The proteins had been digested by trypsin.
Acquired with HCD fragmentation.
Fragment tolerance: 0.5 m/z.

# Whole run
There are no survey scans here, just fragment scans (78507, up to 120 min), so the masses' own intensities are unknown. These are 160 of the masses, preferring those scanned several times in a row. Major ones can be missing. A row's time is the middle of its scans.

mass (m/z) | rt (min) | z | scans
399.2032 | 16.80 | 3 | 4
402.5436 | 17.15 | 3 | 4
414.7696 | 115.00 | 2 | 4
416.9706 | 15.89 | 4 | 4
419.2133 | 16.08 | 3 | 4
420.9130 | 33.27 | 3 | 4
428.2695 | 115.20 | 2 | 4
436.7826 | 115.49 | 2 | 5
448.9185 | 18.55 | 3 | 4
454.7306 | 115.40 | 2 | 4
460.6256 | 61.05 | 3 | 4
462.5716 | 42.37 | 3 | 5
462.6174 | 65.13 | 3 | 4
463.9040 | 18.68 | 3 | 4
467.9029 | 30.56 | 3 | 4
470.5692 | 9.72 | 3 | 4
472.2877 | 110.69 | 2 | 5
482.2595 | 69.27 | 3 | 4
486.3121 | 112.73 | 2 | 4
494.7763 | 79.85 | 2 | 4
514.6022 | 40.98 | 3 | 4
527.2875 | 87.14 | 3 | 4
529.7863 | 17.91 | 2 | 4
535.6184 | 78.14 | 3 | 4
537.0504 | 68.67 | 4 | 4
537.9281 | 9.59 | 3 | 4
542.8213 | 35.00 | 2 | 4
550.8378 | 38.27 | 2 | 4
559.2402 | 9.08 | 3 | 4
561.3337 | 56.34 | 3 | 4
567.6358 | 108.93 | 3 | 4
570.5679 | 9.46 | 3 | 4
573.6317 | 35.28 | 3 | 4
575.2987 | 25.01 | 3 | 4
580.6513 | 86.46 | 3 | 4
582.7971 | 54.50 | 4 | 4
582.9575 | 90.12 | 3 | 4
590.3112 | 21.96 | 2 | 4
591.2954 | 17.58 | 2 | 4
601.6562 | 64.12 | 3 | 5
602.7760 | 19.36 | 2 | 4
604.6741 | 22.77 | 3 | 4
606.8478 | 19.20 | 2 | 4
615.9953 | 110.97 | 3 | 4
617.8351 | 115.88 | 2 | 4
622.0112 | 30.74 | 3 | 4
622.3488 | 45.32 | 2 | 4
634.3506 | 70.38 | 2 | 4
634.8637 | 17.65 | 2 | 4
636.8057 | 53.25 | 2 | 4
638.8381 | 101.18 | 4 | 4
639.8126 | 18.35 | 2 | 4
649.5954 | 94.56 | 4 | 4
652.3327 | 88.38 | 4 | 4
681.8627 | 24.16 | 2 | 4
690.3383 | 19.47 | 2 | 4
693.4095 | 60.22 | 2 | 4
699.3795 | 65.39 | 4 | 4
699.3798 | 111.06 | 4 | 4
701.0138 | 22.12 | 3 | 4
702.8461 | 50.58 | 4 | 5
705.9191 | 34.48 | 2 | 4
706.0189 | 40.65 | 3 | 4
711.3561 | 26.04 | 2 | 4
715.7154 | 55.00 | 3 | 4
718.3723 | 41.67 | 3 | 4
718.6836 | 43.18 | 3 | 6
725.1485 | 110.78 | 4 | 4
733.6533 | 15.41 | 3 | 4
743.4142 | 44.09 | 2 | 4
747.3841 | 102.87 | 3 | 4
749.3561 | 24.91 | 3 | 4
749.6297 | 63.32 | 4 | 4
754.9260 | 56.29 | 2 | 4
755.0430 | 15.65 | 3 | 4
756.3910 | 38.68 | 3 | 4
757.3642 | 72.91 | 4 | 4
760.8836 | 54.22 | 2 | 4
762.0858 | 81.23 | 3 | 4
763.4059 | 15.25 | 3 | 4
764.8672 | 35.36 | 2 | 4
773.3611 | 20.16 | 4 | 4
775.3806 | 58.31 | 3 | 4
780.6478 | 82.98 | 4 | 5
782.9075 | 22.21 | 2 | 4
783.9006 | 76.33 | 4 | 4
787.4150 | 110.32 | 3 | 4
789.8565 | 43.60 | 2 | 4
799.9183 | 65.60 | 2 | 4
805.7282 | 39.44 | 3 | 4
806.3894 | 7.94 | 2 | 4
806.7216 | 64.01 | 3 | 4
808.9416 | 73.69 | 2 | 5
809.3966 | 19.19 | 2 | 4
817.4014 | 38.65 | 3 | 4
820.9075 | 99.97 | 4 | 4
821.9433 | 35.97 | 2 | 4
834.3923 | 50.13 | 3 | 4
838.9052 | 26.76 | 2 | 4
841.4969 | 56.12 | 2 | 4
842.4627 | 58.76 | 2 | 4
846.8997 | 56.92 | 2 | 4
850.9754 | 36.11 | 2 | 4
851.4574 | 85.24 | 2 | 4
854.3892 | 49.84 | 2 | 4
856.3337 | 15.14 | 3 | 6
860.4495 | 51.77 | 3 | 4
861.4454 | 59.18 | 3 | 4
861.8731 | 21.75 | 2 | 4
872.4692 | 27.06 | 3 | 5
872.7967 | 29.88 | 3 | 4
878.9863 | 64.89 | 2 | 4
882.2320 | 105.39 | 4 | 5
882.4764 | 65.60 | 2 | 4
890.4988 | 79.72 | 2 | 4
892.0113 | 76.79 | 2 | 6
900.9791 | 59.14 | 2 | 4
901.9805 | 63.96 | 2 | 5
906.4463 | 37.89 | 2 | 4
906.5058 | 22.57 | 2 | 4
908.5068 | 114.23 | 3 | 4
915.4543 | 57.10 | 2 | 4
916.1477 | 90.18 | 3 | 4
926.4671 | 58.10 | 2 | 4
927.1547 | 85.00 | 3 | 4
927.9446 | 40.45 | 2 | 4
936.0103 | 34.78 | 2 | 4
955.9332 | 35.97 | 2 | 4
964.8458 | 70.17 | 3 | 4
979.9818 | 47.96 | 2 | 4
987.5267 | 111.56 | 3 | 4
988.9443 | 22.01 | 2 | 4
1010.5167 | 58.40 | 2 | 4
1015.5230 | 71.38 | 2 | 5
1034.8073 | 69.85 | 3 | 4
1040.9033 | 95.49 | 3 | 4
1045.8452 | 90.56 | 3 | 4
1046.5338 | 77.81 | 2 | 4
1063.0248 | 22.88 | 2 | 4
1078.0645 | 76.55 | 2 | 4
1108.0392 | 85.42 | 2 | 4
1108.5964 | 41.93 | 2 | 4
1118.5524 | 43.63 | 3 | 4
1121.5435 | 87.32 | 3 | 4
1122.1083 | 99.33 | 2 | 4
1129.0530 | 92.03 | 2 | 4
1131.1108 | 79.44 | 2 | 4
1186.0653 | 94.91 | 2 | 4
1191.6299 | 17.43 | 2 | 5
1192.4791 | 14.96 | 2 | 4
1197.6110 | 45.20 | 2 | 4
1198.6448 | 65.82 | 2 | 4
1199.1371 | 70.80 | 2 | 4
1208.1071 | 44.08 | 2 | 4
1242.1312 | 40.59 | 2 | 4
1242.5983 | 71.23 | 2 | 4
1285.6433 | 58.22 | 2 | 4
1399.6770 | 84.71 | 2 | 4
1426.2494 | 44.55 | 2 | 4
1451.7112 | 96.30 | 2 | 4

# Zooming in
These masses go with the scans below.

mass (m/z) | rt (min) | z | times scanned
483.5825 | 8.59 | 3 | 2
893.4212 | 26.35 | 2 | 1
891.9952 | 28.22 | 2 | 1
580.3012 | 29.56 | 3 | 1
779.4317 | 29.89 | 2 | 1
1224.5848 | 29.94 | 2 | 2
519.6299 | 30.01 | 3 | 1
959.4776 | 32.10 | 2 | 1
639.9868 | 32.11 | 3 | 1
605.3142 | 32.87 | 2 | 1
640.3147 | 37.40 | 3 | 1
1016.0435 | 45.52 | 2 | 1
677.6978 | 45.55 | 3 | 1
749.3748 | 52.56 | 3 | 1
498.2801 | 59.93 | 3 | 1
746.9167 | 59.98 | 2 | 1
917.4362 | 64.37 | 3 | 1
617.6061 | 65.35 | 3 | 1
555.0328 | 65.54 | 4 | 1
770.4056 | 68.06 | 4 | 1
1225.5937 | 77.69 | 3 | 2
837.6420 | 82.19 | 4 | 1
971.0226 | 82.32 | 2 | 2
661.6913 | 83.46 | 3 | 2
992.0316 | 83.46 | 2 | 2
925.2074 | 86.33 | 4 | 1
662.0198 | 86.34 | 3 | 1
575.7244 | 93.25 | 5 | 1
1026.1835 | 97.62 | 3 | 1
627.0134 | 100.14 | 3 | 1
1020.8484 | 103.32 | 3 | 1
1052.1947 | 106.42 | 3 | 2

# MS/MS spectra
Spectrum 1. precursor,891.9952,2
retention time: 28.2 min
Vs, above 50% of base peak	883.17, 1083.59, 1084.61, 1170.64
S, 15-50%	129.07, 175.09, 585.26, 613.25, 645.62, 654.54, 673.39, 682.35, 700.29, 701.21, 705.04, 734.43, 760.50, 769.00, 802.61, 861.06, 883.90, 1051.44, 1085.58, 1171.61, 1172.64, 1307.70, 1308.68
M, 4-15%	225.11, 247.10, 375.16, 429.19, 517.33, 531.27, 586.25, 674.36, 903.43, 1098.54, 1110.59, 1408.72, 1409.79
Putative peptide: VFQTHSPVVDSIAVKR
How sure: confident
Annotated peaks:
ion	m/z
y1+	175.09
b2+	247.10
b3+	375.16
a5+	585.26
b5+	613.25
y12++	654.54
y6+	673.39
y6+ isotope	674.36
b6-H2O+	682.35
b6+	700.29
y13++	705.04
y14++	769.00
parent-H2O++	883.17
parent-NH3++	883.90
y10+	1083.59
y10+ isotope	1084.61
b10+	1110.59
y11+	1170.64
y11+ isotope	1171.61
y12+	1307.70
y13+	1408.72
y13+ isotope	1409.79

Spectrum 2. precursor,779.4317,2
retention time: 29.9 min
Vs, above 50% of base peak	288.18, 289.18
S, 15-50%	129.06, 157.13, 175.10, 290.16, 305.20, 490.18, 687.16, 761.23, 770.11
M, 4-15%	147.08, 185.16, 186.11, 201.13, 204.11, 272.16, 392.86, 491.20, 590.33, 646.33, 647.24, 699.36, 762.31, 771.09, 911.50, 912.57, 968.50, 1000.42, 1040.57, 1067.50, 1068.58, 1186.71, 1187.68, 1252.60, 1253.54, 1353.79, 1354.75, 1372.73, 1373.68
Putative peptide: AISVGDRIVGVGQ[Deamidated]TGK
How sure: probable
Annotated peaks:
ion	m/z
y1-H2O+	129.06
y1+	147.08
a2+	157.13
b2+	185.16
y2+	204.11
b3+	272.16
y3-NH3+	288.18
y3+	305.20
y5+	491.20
y6+	590.33
b7+	699.36
b9+	911.50
b9+ isotope	912.57
b10+	968.50
b11+	1067.50
b14+	1354.75

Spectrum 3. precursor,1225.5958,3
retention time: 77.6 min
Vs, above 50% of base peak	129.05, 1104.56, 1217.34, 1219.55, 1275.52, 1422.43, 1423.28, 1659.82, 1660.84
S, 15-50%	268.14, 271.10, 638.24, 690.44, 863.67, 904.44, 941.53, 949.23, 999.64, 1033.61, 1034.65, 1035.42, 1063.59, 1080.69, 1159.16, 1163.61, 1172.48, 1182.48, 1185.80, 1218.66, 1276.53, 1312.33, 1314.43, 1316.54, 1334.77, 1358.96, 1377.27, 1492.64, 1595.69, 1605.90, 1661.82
Putative peptide: AKGGGDETFVQGRYEGFGPN[Deamidated]GSMIIAETLTSNVNR with an M+1 precursor
How sure: likely
Alternatives: AKGGGDETFVQGRYEGFGPNGSMIIAETLTSNVNR with an M+2 precursor [unlikely]
The extra dalton could be deamidation or an isotope peak.
Annotated peaks for the first candidate:
ion	m/z
b3++	129.05
y2-H2O+	271.10
y6+	690.44
y8+	904.44
y9+	1033.61
b20++	1035.42
b21++	1063.59
y10+	1104.56
y33+++	1159.16
b23-H2O++	1163.61
b23++	1172.48
y22++	1185.80
y11+	1217.34
parent-H2O+++	1219.55
b26-H2O++	1312.33
b29++	1492.64
b15+	1595.69
y15+	1605.90

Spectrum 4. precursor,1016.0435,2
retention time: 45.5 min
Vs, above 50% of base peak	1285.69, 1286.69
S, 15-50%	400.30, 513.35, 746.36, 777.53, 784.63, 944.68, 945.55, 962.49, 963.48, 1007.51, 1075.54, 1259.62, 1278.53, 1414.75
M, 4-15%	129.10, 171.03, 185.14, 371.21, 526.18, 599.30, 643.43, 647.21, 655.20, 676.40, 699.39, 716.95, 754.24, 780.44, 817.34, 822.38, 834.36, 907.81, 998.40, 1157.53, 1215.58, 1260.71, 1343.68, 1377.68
Putative peptide: VATTDEEPILGQTYLPRK
How sure: confident
Annotated peaks:
ion	m/z
y1-H2O+	129.10
b2+	171.03
y3+	400.30
y4+	513.35
b6-H2O+	599.30
y11++	643.43
y5+	676.40
b7+	746.36
y6+	777.53
y8+	962.49
y8+ isotope	963.48
y9+	1075.54
y11+	1285.69
y11+ isotope	1286.69
y12+	1414.75

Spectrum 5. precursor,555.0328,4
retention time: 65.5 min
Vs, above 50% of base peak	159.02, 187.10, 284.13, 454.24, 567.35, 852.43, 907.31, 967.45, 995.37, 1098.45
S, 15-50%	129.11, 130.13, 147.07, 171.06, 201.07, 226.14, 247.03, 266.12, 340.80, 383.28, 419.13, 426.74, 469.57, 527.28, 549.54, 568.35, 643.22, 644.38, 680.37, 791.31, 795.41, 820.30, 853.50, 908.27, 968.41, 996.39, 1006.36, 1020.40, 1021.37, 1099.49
Putative peptide: VSGMSMKDIGIMDGDLLAVHK
How sure: confident
Annotated peaks:
ion	m/z
y1-H2O+	129.11
y1+	147.07
a2+	159.02
b2+	187.10
b3-H2O+	226.14
y2-H2O+	266.12
y2+	284.13
y6++	340.80
y3+	383.28
b8++	419.13
y8++	426.74
y4+	454.24
y10++	549.54
y5+	567.35
y5+ isotope	568.35
y6+	680.37
y7+	795.41
y8+	852.43
y8+ isotope	853.50
y9+	967.45
y9+ isotope	968.41
b10+	1006.36
y10+	1098.45
y10+ isotope	1099.49

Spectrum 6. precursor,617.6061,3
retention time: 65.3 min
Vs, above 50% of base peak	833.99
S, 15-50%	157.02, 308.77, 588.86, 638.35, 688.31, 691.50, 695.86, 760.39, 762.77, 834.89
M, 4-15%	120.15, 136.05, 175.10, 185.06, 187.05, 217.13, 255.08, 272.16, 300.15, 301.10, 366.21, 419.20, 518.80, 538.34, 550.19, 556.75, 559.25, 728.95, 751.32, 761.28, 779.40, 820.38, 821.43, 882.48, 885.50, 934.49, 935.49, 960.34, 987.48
Putative peptide: SPFEDSRGYMMMFPR
How sure: confident
Annotated peaks:
ion	m/z
Imm-F	120.15
Imm-Y	136.05
a2+ or y1-H2O+	157.02
y1+	175.10
b2+	185.06
y2-NH3+	255.08
y2+	272.16
y3+	419.20
y4+	550.19
y14+++	588.86
y10++	638.35
y11++	695.86
y12-H2O++	751.32
y12++	760.39
y13++	833.99
y14++	882.48

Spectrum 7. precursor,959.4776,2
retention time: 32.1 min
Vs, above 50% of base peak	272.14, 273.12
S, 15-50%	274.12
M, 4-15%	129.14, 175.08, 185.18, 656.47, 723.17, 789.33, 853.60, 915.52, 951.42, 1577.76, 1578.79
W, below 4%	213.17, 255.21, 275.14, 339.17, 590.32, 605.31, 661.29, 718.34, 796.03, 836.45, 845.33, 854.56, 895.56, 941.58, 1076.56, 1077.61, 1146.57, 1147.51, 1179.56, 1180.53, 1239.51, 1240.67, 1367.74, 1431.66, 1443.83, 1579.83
Putative peptide: LVDSNGSVFYSRNGQFK
How sure: probable
Annotated peaks:
ion	m/z
y1-H2O+	129.14
a2+	185.18
b2+	213.17
b7-NH3+	656.47
y14++	796.03
y7+	836.45
y15++	853.60
y9+	1146.57

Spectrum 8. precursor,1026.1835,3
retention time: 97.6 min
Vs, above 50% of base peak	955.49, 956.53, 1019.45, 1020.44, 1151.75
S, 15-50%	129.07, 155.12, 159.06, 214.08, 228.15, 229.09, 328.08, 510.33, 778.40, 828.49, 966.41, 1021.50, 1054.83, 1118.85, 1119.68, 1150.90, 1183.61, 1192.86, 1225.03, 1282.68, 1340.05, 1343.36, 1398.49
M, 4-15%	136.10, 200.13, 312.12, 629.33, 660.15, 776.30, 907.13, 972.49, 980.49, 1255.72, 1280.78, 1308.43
Putative peptide: VNNADDFPNLFRQVQAEVPGSPIFVM[Oxidation]R
How sure: probable
Annotated peaks:
ion	m/z
b4++	200.13
b2+	214.08
b3+	328.08
y9++	510.33
b6+	629.33
b7+	776.30
y6+	778.40
y15-H2O++	828.49
y25+++	955.49
y9+	1019.45
y9+ isotope	1020.44
y20++	1150.90
y21++	1225.03
y23++	1340.05

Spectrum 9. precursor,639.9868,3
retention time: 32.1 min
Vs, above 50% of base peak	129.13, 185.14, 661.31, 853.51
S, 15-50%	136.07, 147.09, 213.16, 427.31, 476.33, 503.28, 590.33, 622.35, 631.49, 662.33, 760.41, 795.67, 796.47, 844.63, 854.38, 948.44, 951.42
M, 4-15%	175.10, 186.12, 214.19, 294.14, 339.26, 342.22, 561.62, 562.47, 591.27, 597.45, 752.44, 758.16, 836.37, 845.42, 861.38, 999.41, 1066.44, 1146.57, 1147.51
Same neutral mass as scan 7, at another charge and at about the same time. Recurring here: scan 7's b2+, y7+, y9+ and y15++.
Putative peptide: LVDSNGSVFYSRNGQFK
How sure: confident
Annotated peaks:
ion	m/z
y1-H2O+	129.13
Imm-Y	136.07
y1+	147.09
a2+	185.14
b2+	213.16
y2+	294.14
y13++	752.44
y7+	836.37
y15-H2O++	844.63
y15++	853.51
y8+	999.41
y9+	1146.57
y9+ isotope	1147.51

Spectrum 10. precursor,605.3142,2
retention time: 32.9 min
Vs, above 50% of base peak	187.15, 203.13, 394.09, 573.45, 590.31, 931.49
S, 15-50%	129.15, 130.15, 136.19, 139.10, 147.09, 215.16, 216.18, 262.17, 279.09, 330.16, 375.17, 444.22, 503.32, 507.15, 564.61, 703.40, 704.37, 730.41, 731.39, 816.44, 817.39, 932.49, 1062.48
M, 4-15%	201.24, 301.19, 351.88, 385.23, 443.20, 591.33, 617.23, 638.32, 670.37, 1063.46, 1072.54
Putative peptide: MM[Oxidation]DLISKIDK
How sure: possible
Alternatives: M[Oxidation]MDLISKIDK [possible]
The fragments leave the site open.
Annotated peaks for the first candidate:
ion	m/z
y1-H2O+	129.15
y1+	147.09
y2+	262.17
b2+	279.09
y3+	375.17
b3+	394.09
y4+	503.32
b4+	507.15
y5+	590.31
y5+ isotope	591.33
y6+	703.40
y6+ isotope	704.37
y7+	816.44
y8+	931.49
y8+ isotope	932.49

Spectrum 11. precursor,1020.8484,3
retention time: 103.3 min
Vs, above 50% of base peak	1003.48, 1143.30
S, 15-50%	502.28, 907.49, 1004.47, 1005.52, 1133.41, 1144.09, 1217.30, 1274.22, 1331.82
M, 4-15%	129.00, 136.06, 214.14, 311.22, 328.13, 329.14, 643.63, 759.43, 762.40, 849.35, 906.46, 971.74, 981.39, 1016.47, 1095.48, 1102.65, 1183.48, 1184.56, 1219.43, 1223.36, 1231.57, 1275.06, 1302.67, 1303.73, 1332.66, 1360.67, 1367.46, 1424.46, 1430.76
Relative to scan 8, the neutral mass is about 16.01 Da lighter. Recurring here: that scan's b2+ and b3+. Moved by the same mass, divided by the ion's charge: scan 8's y6+ to 762.40, y9+ to 1003.48, y9++ to 502.28, y20++ to 1143.30, y23++ to 1331.82.
Putative peptide: VNNADDFPNLFRQVQAEVPGSPIFVMR
How sure: confident
Annotated peaks:
ion	m/z
b2+	214.14
b3+	328.13
y9++	502.28
y6+	762.40
y7+	849.35
y8+	906.46
y16++	907.49
y17++	981.39
y9+	1003.48
y9+ isotope	1004.47
y10+	1102.65
y20++	1143.30
y11+	1231.57
y22++	1274.22
y12+	1302.67
y12+ isotope	1303.73
y23++	1331.82
y24++	1367.46
y25++	1424.46
y13+	1430.76

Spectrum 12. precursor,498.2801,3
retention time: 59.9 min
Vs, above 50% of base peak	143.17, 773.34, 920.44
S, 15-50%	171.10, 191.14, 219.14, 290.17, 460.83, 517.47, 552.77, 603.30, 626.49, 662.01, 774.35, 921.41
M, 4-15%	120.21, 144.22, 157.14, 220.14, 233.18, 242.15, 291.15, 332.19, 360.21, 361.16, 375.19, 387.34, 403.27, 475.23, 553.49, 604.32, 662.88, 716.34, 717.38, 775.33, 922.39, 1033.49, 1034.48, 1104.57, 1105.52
Putative peptide: AVAFALFGLQDRGK
How sure: confident
Annotated peaks:
ion	m/z
Imm-F	120.21
a2+	143.17
b2+	171.10
b3+	242.15
y3+	360.21
y7++	387.34
y8++	460.83
y4+	475.23
y9++	517.47
y10++	552.77
y5+	603.30
y5+ isotope	604.32
y11++	626.49
y12++	662.01
y6+	716.34
y6+ isotope	717.38
y7+	773.34
y7+ isotope	774.35
y8+	920.44
y8+ isotope	921.41
y9+	1033.49
y9+ isotope	1034.48
y10+	1104.57
y10+ isotope	1105.52

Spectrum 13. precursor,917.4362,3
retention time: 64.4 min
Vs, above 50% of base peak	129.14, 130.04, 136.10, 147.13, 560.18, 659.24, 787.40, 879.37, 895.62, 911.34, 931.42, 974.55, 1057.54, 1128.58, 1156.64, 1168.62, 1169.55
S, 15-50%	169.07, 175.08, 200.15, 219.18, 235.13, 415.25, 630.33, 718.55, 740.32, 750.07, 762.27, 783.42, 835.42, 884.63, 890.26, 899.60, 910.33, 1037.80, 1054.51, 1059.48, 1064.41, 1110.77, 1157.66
Putative peptide: unknown

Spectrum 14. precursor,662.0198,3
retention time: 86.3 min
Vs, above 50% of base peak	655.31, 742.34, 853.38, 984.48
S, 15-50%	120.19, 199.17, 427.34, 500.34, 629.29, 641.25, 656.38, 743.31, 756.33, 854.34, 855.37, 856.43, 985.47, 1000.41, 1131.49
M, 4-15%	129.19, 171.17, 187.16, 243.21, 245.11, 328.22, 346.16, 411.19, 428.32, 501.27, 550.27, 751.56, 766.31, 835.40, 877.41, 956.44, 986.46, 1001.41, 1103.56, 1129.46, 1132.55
Putative peptide: [Carbamyl]-TKLNELLEFPTPFTYK
How sure: possible
Alternatives: TK[Carbamyl]LNELLEFPTPFTYK [unlikely]
The fragments leave the site open.
Annotated peaks for the first candidate:
ion	m/z
Imm-F	120.19
a2+	245.11
y5++	328.22
y3+	411.19
y7++	427.34
b4+	500.34
b4+ isotope	501.27
b5+	629.29
y5+	655.31
y5+ isotope	656.38
b6+	742.34
b6+ isotope	743.31
y6+	756.33
y7-H2O+	835.40
y7+	853.38
y7+ isotope	854.34
b8+	984.48
b8+ isotope	985.47
y8+	1000.41
y8+ isotope	1001.41
y9+	1129.46
b9+	1131.49
b9+ isotope	1132.55

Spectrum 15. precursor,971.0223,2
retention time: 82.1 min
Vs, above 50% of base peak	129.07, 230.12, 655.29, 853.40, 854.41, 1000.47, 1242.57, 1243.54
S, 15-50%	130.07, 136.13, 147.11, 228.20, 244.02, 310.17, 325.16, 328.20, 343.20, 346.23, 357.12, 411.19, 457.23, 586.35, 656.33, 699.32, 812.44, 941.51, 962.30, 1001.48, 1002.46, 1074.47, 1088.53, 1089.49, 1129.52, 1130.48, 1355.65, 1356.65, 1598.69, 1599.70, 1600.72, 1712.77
Putative peptide: TKLNELLEFPTPFTYK
How sure: confident
Annotated peaks:
ion	m/z
y1-H2O+	129.07
Imm-Y	136.13
y1+	147.11
b2+	230.12
y2+	310.17
b3-H2O+	325.16
b3+	343.20
y3+	411.19
b4+	457.23
b5+	586.35
y5+	655.29
y5+ isotope	656.33
b6+	699.32
b7+	812.44
y7+	853.40
y7+ isotope	854.41
b8+	941.51
parent-H2O++	962.30
y8+	1000.47
y8+ isotope	1001.48
b9+	1088.53
b9+ isotope	1089.49
y9+	1129.52
y10+	1242.57
y11+	1355.65
y11+ isotope	1356.65
y13+	1598.69

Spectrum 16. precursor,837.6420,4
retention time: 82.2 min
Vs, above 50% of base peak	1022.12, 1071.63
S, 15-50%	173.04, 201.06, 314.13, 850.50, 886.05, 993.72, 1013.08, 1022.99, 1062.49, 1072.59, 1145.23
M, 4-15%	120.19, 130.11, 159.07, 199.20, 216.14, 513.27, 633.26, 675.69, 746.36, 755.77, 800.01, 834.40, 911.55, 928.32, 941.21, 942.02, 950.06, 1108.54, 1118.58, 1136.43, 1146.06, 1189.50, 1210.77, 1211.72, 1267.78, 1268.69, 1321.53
Putative peptide: AEILSNWNMFVGSQATNYGEDLTRHHDEL
How sure: confident
Annotated peaks:
ion	m/z
Imm-F	120.19
Imm-W	159.07
a2+	173.04
b2+	201.06
b3+	314.13
y4+	513.27
y13++	800.01
y14++	850.50
y15++	886.05
b8-NH3+	911.55
b8+	928.32
y16-H2O++ or y16-NH3++	941.21
y16++	950.06
y17++	993.72
y18-H2O++	1013.08
y18++	1022.12
y19-H2O++	1062.49
y19++	1071.63
y9-NH3+	1118.58
y20++	1145.23
b10-NH3+	1189.50
y21++	1210.77
y22++	1267.78
y11+	1321.53

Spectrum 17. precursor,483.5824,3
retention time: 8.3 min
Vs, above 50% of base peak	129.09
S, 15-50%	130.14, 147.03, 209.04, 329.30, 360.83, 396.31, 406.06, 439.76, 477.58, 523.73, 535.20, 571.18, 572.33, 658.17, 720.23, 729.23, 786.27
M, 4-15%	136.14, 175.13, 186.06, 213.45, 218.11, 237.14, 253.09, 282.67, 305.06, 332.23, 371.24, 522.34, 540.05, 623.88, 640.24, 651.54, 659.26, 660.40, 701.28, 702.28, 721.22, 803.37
Putative peptide: LREGN[Deamidated]SAGKETSAK
How sure: probable
Annotated peaks:
ion	m/z
y1-H2O+	129.09
y1+	147.03
y2+	218.11
b2-NH3+	253.09
y3+	305.06
y7++	360.83
a3+	371.24
y8++	396.31
y4+	406.06
y9++	439.76
parent-H2O+++	477.58
b10++	522.34
y5+	535.20
b5+	571.18
b5+ isotope	572.33
b6-H2O+	640.24
b6+	658.17
b6+ isotope	659.26
y7+	720.23
y7+ isotope	721.22
b7+	729.23
b8+	786.27

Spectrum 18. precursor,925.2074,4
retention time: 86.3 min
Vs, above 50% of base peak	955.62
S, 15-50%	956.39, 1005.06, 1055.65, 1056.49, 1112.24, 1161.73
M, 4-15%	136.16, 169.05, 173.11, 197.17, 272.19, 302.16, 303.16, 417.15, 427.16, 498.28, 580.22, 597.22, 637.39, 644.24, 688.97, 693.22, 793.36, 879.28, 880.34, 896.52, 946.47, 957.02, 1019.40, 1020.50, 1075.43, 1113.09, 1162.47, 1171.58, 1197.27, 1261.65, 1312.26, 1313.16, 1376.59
Putative peptide: TAEDYLGEPVTEAVITVPAYFN[Deamidated]DAQRQATKDAGR
How sure: possible
Alternatives: TAEDYLGEPVTEAVITVPAYFNDAQRQ[Deamidated]ATKDAGR [unlikely]; TAEDYLGEPVTEAVITVPAYFNDAQ[Deamidated]RQATKDAGR [unlikely]
The fragments leave the site open.
Annotated peaks for the first candidate:
ion	m/z
Imm-Y	136.16
b2+	173.11
b3+	302.16
y3+	303.16
b4+	417.15
b5+	580.22
y17+++	637.39
b6+	693.22
b8+	879.28
b8+ isotope	880.34
y17-H2O++	946.47
y17++	955.62
y18++	1005.06
y19++	1055.65
b10+	1075.43
y20++	1112.24
y21++	1161.73
y22++	1197.27
y23++	1261.65
y24++	1312.26
b13+	1376.59

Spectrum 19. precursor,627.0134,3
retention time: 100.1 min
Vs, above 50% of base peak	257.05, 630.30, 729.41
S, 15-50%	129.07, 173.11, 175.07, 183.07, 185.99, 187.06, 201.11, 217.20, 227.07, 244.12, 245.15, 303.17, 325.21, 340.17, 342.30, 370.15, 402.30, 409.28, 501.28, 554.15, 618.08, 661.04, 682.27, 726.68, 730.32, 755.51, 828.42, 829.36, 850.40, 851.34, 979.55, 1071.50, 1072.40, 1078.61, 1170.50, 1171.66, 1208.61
Putative peptide: GQALPELVDQVVEVVQR
How sure: confident
Annotated peaks:
ion	m/z
y1+	175.07
b2+	185.99
b3+	257.05
y2+	303.17
b4+	370.15
y3+	402.30
y4+	501.28
y5+	630.30
y6+	729.41
y6+ isotope	730.32
y13++	755.51
y7+	828.42
y7+ isotope	829.36
y9+	1071.50
y9+ isotope	1072.40
y10+	1170.50

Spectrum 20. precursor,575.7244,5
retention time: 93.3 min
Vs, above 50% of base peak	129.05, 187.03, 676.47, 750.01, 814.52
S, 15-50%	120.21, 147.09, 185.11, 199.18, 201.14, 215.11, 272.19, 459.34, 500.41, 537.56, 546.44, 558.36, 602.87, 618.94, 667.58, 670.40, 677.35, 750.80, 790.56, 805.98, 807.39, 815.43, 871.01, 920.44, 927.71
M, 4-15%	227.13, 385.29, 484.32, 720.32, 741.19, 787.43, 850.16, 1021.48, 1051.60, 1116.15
Putative peptide: ITLTSKEFTLLEFFLRHQGEVLPR
How sure: confident
Annotated peaks:
ion	m/z
Imm-F	120.21
a2+	187.03
b2+	215.11
y2+	272.19
y3+	385.29
y4+	484.32
y12+++	500.41
y9++	546.44
y10++	602.87
y15+++	618.94
y6+	670.40
y11++	676.47
y12++	750.01
y19+++	787.43
y13++	814.52
y21+++	850.16
y14++	871.01
b8+	920.44
y15++	927.71
b9+	1021.48
y17++	1051.60
y18++	1116.15

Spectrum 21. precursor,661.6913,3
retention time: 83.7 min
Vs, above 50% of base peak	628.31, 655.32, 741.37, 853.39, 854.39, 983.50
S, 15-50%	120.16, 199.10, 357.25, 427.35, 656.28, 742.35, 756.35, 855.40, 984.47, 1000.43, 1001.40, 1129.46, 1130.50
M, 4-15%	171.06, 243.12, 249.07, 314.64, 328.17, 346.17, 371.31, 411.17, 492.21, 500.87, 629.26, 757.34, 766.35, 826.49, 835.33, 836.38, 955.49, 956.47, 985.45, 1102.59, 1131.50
Compared with scan 15, this peptide measures about 42.02 Da heavier. Recurring here: that scan's y3+, y5+, y7+, y8+ and y9+. Shifted by that mass: that scan's b5+ to 628.31, b6+ to 741.37, b8+ to 983.50, b9+ to 1130.50.
Putative peptide: [Acetyl]-TKLNELLEFPTPFTYK
How sure: possible
Alternatives: TK[Acetyl]LNELLEFPTPFTYK [unlikely]
The fragments leave the site open.
Annotated peaks for the first candidate:
ion	m/z
Imm-F	120.16
b5++	314.64
y5++	328.17
a3+	357.25
b6++	371.31
y3+	411.17
y7++	427.35
y8++	500.87
b5+	628.31
b5+ isotope	629.26
y5+	655.32
y5+ isotope	656.28
b6+	741.37
b6+ isotope	742.35
y6+	756.35
y6+ isotope	757.34
a7+	826.49
y7-H2O+	835.33
y7+	853.39
b8+	983.50
b8+ isotope	984.47
y8+	1000.43
y8+ isotope	1001.40
a9+	1102.59
y9+	1129.46
b9+	1130.50
b9+ isotope	1131.50

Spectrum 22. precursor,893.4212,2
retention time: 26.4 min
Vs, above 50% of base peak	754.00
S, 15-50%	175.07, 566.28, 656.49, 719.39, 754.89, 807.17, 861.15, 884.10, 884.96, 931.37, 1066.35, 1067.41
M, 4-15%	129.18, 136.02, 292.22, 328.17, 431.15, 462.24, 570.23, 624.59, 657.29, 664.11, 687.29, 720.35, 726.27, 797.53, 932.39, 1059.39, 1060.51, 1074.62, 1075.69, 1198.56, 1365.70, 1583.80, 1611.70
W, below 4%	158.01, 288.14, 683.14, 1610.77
Putative peptide: YDYQRQ[Deamidated]PDSGISSIR
How sure: probable
Alternatives: YDYQRQPDSGISSIR with an M+1 precursor [unlikely]
The extra dalton could be deamidation or an isotope peak.
Annotated peaks for the first candidate:
ion	m/z
y1-NH3+	158.01
y1+	175.07
y2+	288.14
y4+	462.24
b4+	570.23
y7+	719.39
y7+ isotope	720.35
b5+	726.27
y13++	754.00
b14-H2O++	797.53
parent-H2O++	884.10
y9+	931.37
y9+ isotope	932.39
b8+	1067.41
y11-H2O+	1198.56
a14+	1583.80
b14+	1611.70

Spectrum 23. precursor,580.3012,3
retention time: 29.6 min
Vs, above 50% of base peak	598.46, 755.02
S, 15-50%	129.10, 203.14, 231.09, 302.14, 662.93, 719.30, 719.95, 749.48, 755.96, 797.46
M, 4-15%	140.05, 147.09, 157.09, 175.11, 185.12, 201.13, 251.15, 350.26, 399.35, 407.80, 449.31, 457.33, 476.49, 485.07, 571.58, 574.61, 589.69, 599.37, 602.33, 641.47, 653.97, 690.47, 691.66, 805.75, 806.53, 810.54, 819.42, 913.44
Putative peptide: TEALEPFHPDRIASR
How sure: confident
Annotated peaks:
ion	m/z
y1-H2O+	157.09
y1+	175.11
a2+	203.14
b2+	231.09
b3+	302.14
y7++	407.80
y8++	476.49
parent-H2O+++	574.61
y10++	598.46
y5+	602.33
b6+	641.47
y11-H2O++	653.97
y11++	662.93
y12++	719.30
y13++	755.02
y7-NH3+	797.46
y14-H2O++	810.54
y14++	819.42

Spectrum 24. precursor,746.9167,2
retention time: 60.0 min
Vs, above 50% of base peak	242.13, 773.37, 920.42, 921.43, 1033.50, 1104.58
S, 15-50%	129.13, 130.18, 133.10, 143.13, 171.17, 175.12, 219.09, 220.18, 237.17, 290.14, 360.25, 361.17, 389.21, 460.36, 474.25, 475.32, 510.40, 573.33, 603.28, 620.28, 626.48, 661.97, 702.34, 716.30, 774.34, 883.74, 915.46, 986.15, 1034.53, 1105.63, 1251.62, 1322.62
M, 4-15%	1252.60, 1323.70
Same neutral mass as scan 12, in a different charge state and at about the same time. Recurring here: scan 12's y5+, y6+, y7+, y8+, y9+, y10+, y11++ and y12++.
Putative peptide: AVAFALFGLQDRGK
How sure: confident
Annotated peaks:
ion	m/z
y1-H2O+	129.13
a2+	143.13
b2+	171.17
b3+	242.13
y3+	360.25
a4+	361.17
b4+	389.21
b5+	460.36
b6+	573.33
y5+	603.28
y11++	626.48
y12++	661.97
b7-H2O+	702.34
y6+	716.30
y7+	773.37
y7+ isotope	774.34
y8+	920.42
y8+ isotope	921.43
y9+	1033.50
y9+ isotope	1034.53
y10+	1104.58
y10+ isotope	1105.63
y11+	1251.62
y11+ isotope	1252.60
y12+	1322.62
y12+ isotope	1323.70

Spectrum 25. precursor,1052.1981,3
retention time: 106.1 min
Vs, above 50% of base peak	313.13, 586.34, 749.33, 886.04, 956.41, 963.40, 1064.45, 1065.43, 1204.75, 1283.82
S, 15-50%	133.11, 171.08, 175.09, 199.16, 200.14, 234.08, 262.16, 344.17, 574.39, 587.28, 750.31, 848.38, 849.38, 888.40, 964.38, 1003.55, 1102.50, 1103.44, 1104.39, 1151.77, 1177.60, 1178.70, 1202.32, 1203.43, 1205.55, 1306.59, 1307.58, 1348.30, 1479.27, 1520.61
Putative peptide: VVNFEGTPDMIGKFVDVEITDVYPNSLR
How sure: confident
Annotated peaks:
ion	m/z
a2+	171.08
y1+	175.09
b2+	199.16
b3+	313.13
y5+	586.34
y5+ isotope	587.28
y6+	749.33
y6+ isotope	750.31
y7+	848.38
y7+ isotope	849.38
y8+	963.40
y8+ isotope	964.38
y9+	1064.45
y9+ isotope	1065.43
y10+	1177.60
y10+ isotope	1178.70
b11+ or b22++	1203.43
y21++	1204.75
y23++	1283.82
y11+	1306.59
y11+ isotope	1307.58
y24++	1348.30
y13+	1520.61

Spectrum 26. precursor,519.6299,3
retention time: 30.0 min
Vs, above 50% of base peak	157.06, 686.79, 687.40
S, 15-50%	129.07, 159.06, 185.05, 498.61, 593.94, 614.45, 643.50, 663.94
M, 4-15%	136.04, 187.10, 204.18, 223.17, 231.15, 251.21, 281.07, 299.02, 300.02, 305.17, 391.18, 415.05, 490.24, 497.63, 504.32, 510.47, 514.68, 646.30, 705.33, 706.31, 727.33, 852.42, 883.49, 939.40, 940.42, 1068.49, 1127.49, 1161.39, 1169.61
Against scan 2, this peptide measures about 0.98 Da lighter. Shared peaks include scan 2's b2+, y2+ and y3+.
Putative peptide: AISVGDRIVGVGQTGK
How sure: confident
Annotated peaks:
ion	m/z
y1-H2O+	129.07
a2+	157.06
b2+	185.05
y2-NH3+	187.10
y2+	204.18
y3+	305.17
y5+	490.24
y12++	593.94
y13++	643.50
y7+	646.30
y14++	686.79
y12-NH3+	1169.61

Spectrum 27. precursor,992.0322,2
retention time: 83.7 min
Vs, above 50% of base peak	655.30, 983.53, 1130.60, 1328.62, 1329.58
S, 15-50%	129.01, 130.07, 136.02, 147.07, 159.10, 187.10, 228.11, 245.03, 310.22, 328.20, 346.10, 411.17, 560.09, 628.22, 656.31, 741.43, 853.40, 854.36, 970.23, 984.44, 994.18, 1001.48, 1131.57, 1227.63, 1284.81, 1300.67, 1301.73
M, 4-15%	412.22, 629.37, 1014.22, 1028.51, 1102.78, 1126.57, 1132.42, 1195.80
Putative peptide: [Acetyl]-TKLNELLEFPTPFTYK
How sure: unlikely
Alternatives: TK[Acetyl]LNELLEFPTPFTYK [unlikely]
The fragments leave the site open.
Annotated peaks for the first candidate:
ion	m/z
y1-H2O+	129.01
Imm-Y	136.02
y1+	147.07
y2+	310.22
y3+	411.17
y3+ isotope	412.22
b5+	628.22
y5+	655.30
y5+ isotope	656.31
b6+	741.43
y7+	853.40
b9+	1130.60
b9+ isotope	1131.57
b10+	1227.63
a11+	1300.67
b11+	1328.62
b11+ isotope	1329.58

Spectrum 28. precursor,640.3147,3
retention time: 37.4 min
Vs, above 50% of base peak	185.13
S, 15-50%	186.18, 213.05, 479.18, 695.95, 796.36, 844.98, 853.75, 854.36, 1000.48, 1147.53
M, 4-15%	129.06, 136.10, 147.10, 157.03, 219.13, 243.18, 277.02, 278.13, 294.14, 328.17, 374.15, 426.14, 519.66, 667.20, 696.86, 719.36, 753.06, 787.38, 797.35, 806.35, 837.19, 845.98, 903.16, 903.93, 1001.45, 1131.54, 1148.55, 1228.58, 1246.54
Relative to scan 9, the neutral mass is about 0.98 Da heavier. Shared peaks include scan 9's b2+, y1+ and y2+.
Putative peptide: LVDSNGSVFYSRN[Deamidated]GQFK
How sure: probable
Annotated peaks:
ion	m/z
y1-H2O+	129.06
Imm-Y	136.10
y1+	147.10
a2+	185.13
b2+	213.05
y2+	294.14
b3+	328.17
y4+	479.18
y11++	667.20
y12++	695.95
y13++	753.06
y14-H2O++	787.38
y14++	796.36
y15-H2O++	844.98
y15++	854.36
y16++	903.93
y8+	1000.48
y8+ isotope	1001.45
y9+	1147.53
y9+ isotope	1148.55
y10-H2O+	1228.58
y10+	1246.54

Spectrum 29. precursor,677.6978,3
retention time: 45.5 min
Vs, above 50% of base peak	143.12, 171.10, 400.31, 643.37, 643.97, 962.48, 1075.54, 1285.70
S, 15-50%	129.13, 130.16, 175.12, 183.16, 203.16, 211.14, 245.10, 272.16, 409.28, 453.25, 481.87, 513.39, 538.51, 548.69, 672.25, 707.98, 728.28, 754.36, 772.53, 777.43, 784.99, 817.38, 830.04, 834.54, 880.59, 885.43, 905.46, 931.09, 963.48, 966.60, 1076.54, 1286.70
The same neutral mass as scan 4, in a different charge state and at about the same time. Recurring here: that scan's b2+, y3+, y4+, y6+, y8+, y9+, y11+ and y11++.
Putative peptide: VATTDEEPILGQTYLPRK
How sure: confident
Annotated peaks:
ion	m/z
y1-H2O+	129.13
a2+	143.12
b2+	171.10
b3+	272.16
y3+	400.31
y7++	453.25
y8++	481.87
y4+	513.39
y9++	538.51
y11++	643.37
y12++	707.98
b7-H2O+	728.28
y13++	772.53
y6+	777.43
y14++	830.04
y15++	880.59
y7+	905.46
y16++	931.09
y8+	962.48
y8+ isotope	963.48
y17++	966.60
y9+	1075.54
y9+ isotope	1076.54
y11+	1285.70
y11+ isotope	1286.70

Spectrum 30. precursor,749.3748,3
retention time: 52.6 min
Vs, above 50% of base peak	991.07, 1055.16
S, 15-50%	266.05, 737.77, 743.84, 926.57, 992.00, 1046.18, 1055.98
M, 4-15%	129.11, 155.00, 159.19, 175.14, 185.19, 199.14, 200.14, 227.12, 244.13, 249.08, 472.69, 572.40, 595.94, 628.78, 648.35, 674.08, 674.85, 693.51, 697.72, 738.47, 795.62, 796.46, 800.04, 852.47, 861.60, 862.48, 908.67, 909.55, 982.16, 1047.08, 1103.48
Putative peptide: HQEETYRQALENVSTWVR
How sure: probable
Annotated peaks:
ion	m/z
Imm-W	159.19
y1+	175.14
b2-NH3+	249.08
b2+	266.05
b7++	472.69
b9++	572.40
b10++	628.78
y5+	648.35
b11++	693.51
b13++	800.04
y7+	861.60
y7+ isotope	862.48
y15++ or b7-H2O+	926.57
y16-H2O++	982.16
y16++	991.07
y17-H2O++	1046.18
y17++	1055.16
y9+	1103.48

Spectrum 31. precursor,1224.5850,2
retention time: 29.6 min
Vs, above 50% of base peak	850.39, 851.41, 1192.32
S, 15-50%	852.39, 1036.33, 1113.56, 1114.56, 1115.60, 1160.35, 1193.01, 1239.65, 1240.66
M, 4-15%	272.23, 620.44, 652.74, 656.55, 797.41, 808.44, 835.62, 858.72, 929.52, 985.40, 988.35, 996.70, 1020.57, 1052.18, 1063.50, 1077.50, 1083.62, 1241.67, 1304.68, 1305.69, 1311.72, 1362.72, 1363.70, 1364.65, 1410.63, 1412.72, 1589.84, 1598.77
Putative peptide: no reliable match

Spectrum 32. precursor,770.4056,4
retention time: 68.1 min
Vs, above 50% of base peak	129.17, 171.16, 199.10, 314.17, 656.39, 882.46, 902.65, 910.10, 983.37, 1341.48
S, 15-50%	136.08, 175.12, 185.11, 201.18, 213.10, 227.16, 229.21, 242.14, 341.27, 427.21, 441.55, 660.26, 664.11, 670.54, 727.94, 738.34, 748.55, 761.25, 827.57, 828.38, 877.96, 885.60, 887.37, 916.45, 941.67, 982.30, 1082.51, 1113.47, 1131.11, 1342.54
Putative peptide: unknown

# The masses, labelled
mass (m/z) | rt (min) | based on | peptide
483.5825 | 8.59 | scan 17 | LREGN[Deamidated]SAGKETSAK
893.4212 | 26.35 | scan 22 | YDYQRQ[Deamidated]PDSGISSIR
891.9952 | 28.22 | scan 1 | VFQTHSPVVDSIAVKR
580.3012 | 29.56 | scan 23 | TEALEPFHPDRIASR
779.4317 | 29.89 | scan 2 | AISVGDRIVGVGQ[Deamidated]TGK
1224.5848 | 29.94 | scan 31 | unassigned
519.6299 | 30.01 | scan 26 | AISVGDRIVGVGQTGK
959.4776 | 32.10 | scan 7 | LVDSNGSVFYSRNGQFK
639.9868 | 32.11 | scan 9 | LVDSNGSVFYSRNGQFK
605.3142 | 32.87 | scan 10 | MM[Oxidation]DLISKIDK (site uncertain)
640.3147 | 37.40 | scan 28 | LVDSNGSVFYSRN[Deamidated]GQFK
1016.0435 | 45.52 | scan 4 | VATTDEEPILGQTYLPRK
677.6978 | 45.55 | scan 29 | VATTDEEPILGQTYLPRK
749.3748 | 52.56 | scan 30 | HQEETYRQALENVSTWVR
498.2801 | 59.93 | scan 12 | AVAFALFGLQDRGK
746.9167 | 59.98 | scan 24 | AVAFALFGLQDRGK
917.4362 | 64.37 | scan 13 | unassigned
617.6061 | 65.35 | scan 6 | SPFEDSRGYMMMFPR
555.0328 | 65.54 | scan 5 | VSGMSMKDIGIMDGDLLAVHK
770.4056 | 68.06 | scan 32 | unassigned
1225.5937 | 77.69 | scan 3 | AKGGGDETFVQGRYEGFGPN[Deamidated]GSMIIAETLTSNVNR with an M+1 precursor (uncertain)
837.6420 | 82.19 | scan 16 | AEILSNWNMFVGSQATNYGEDLTRHHDEL
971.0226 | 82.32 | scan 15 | TKLNELLEFPTPFTYK
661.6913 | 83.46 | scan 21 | [Acetyl]-TKLNELLEFPTPFTYK (uncertain)
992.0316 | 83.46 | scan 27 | [Acetyl]-TKLNELLEFPTPFTYK (only a guess)
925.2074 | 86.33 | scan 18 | TAEDYLGEPVTEAVITVPAYFN[Deamidated]DAQRQATKDAGR (only a guess)
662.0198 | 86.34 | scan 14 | [Carbamyl]-TKLNELLEFPTPFTYK (uncertain)
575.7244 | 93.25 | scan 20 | ITLTSKEFTLLEFFLRHQGEVLPR
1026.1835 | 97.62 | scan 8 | VNNADDFPNLFRQVQAEVPGSPIFVM[Oxidation]R
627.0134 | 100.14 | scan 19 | GQALPELVDQVVEVVQR
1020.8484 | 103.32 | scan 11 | VNNADDFPNLFRQVQAEVPGSPIFVMR
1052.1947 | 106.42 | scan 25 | VVNFEGTPDMIGKFVDVEITDVYPNSLR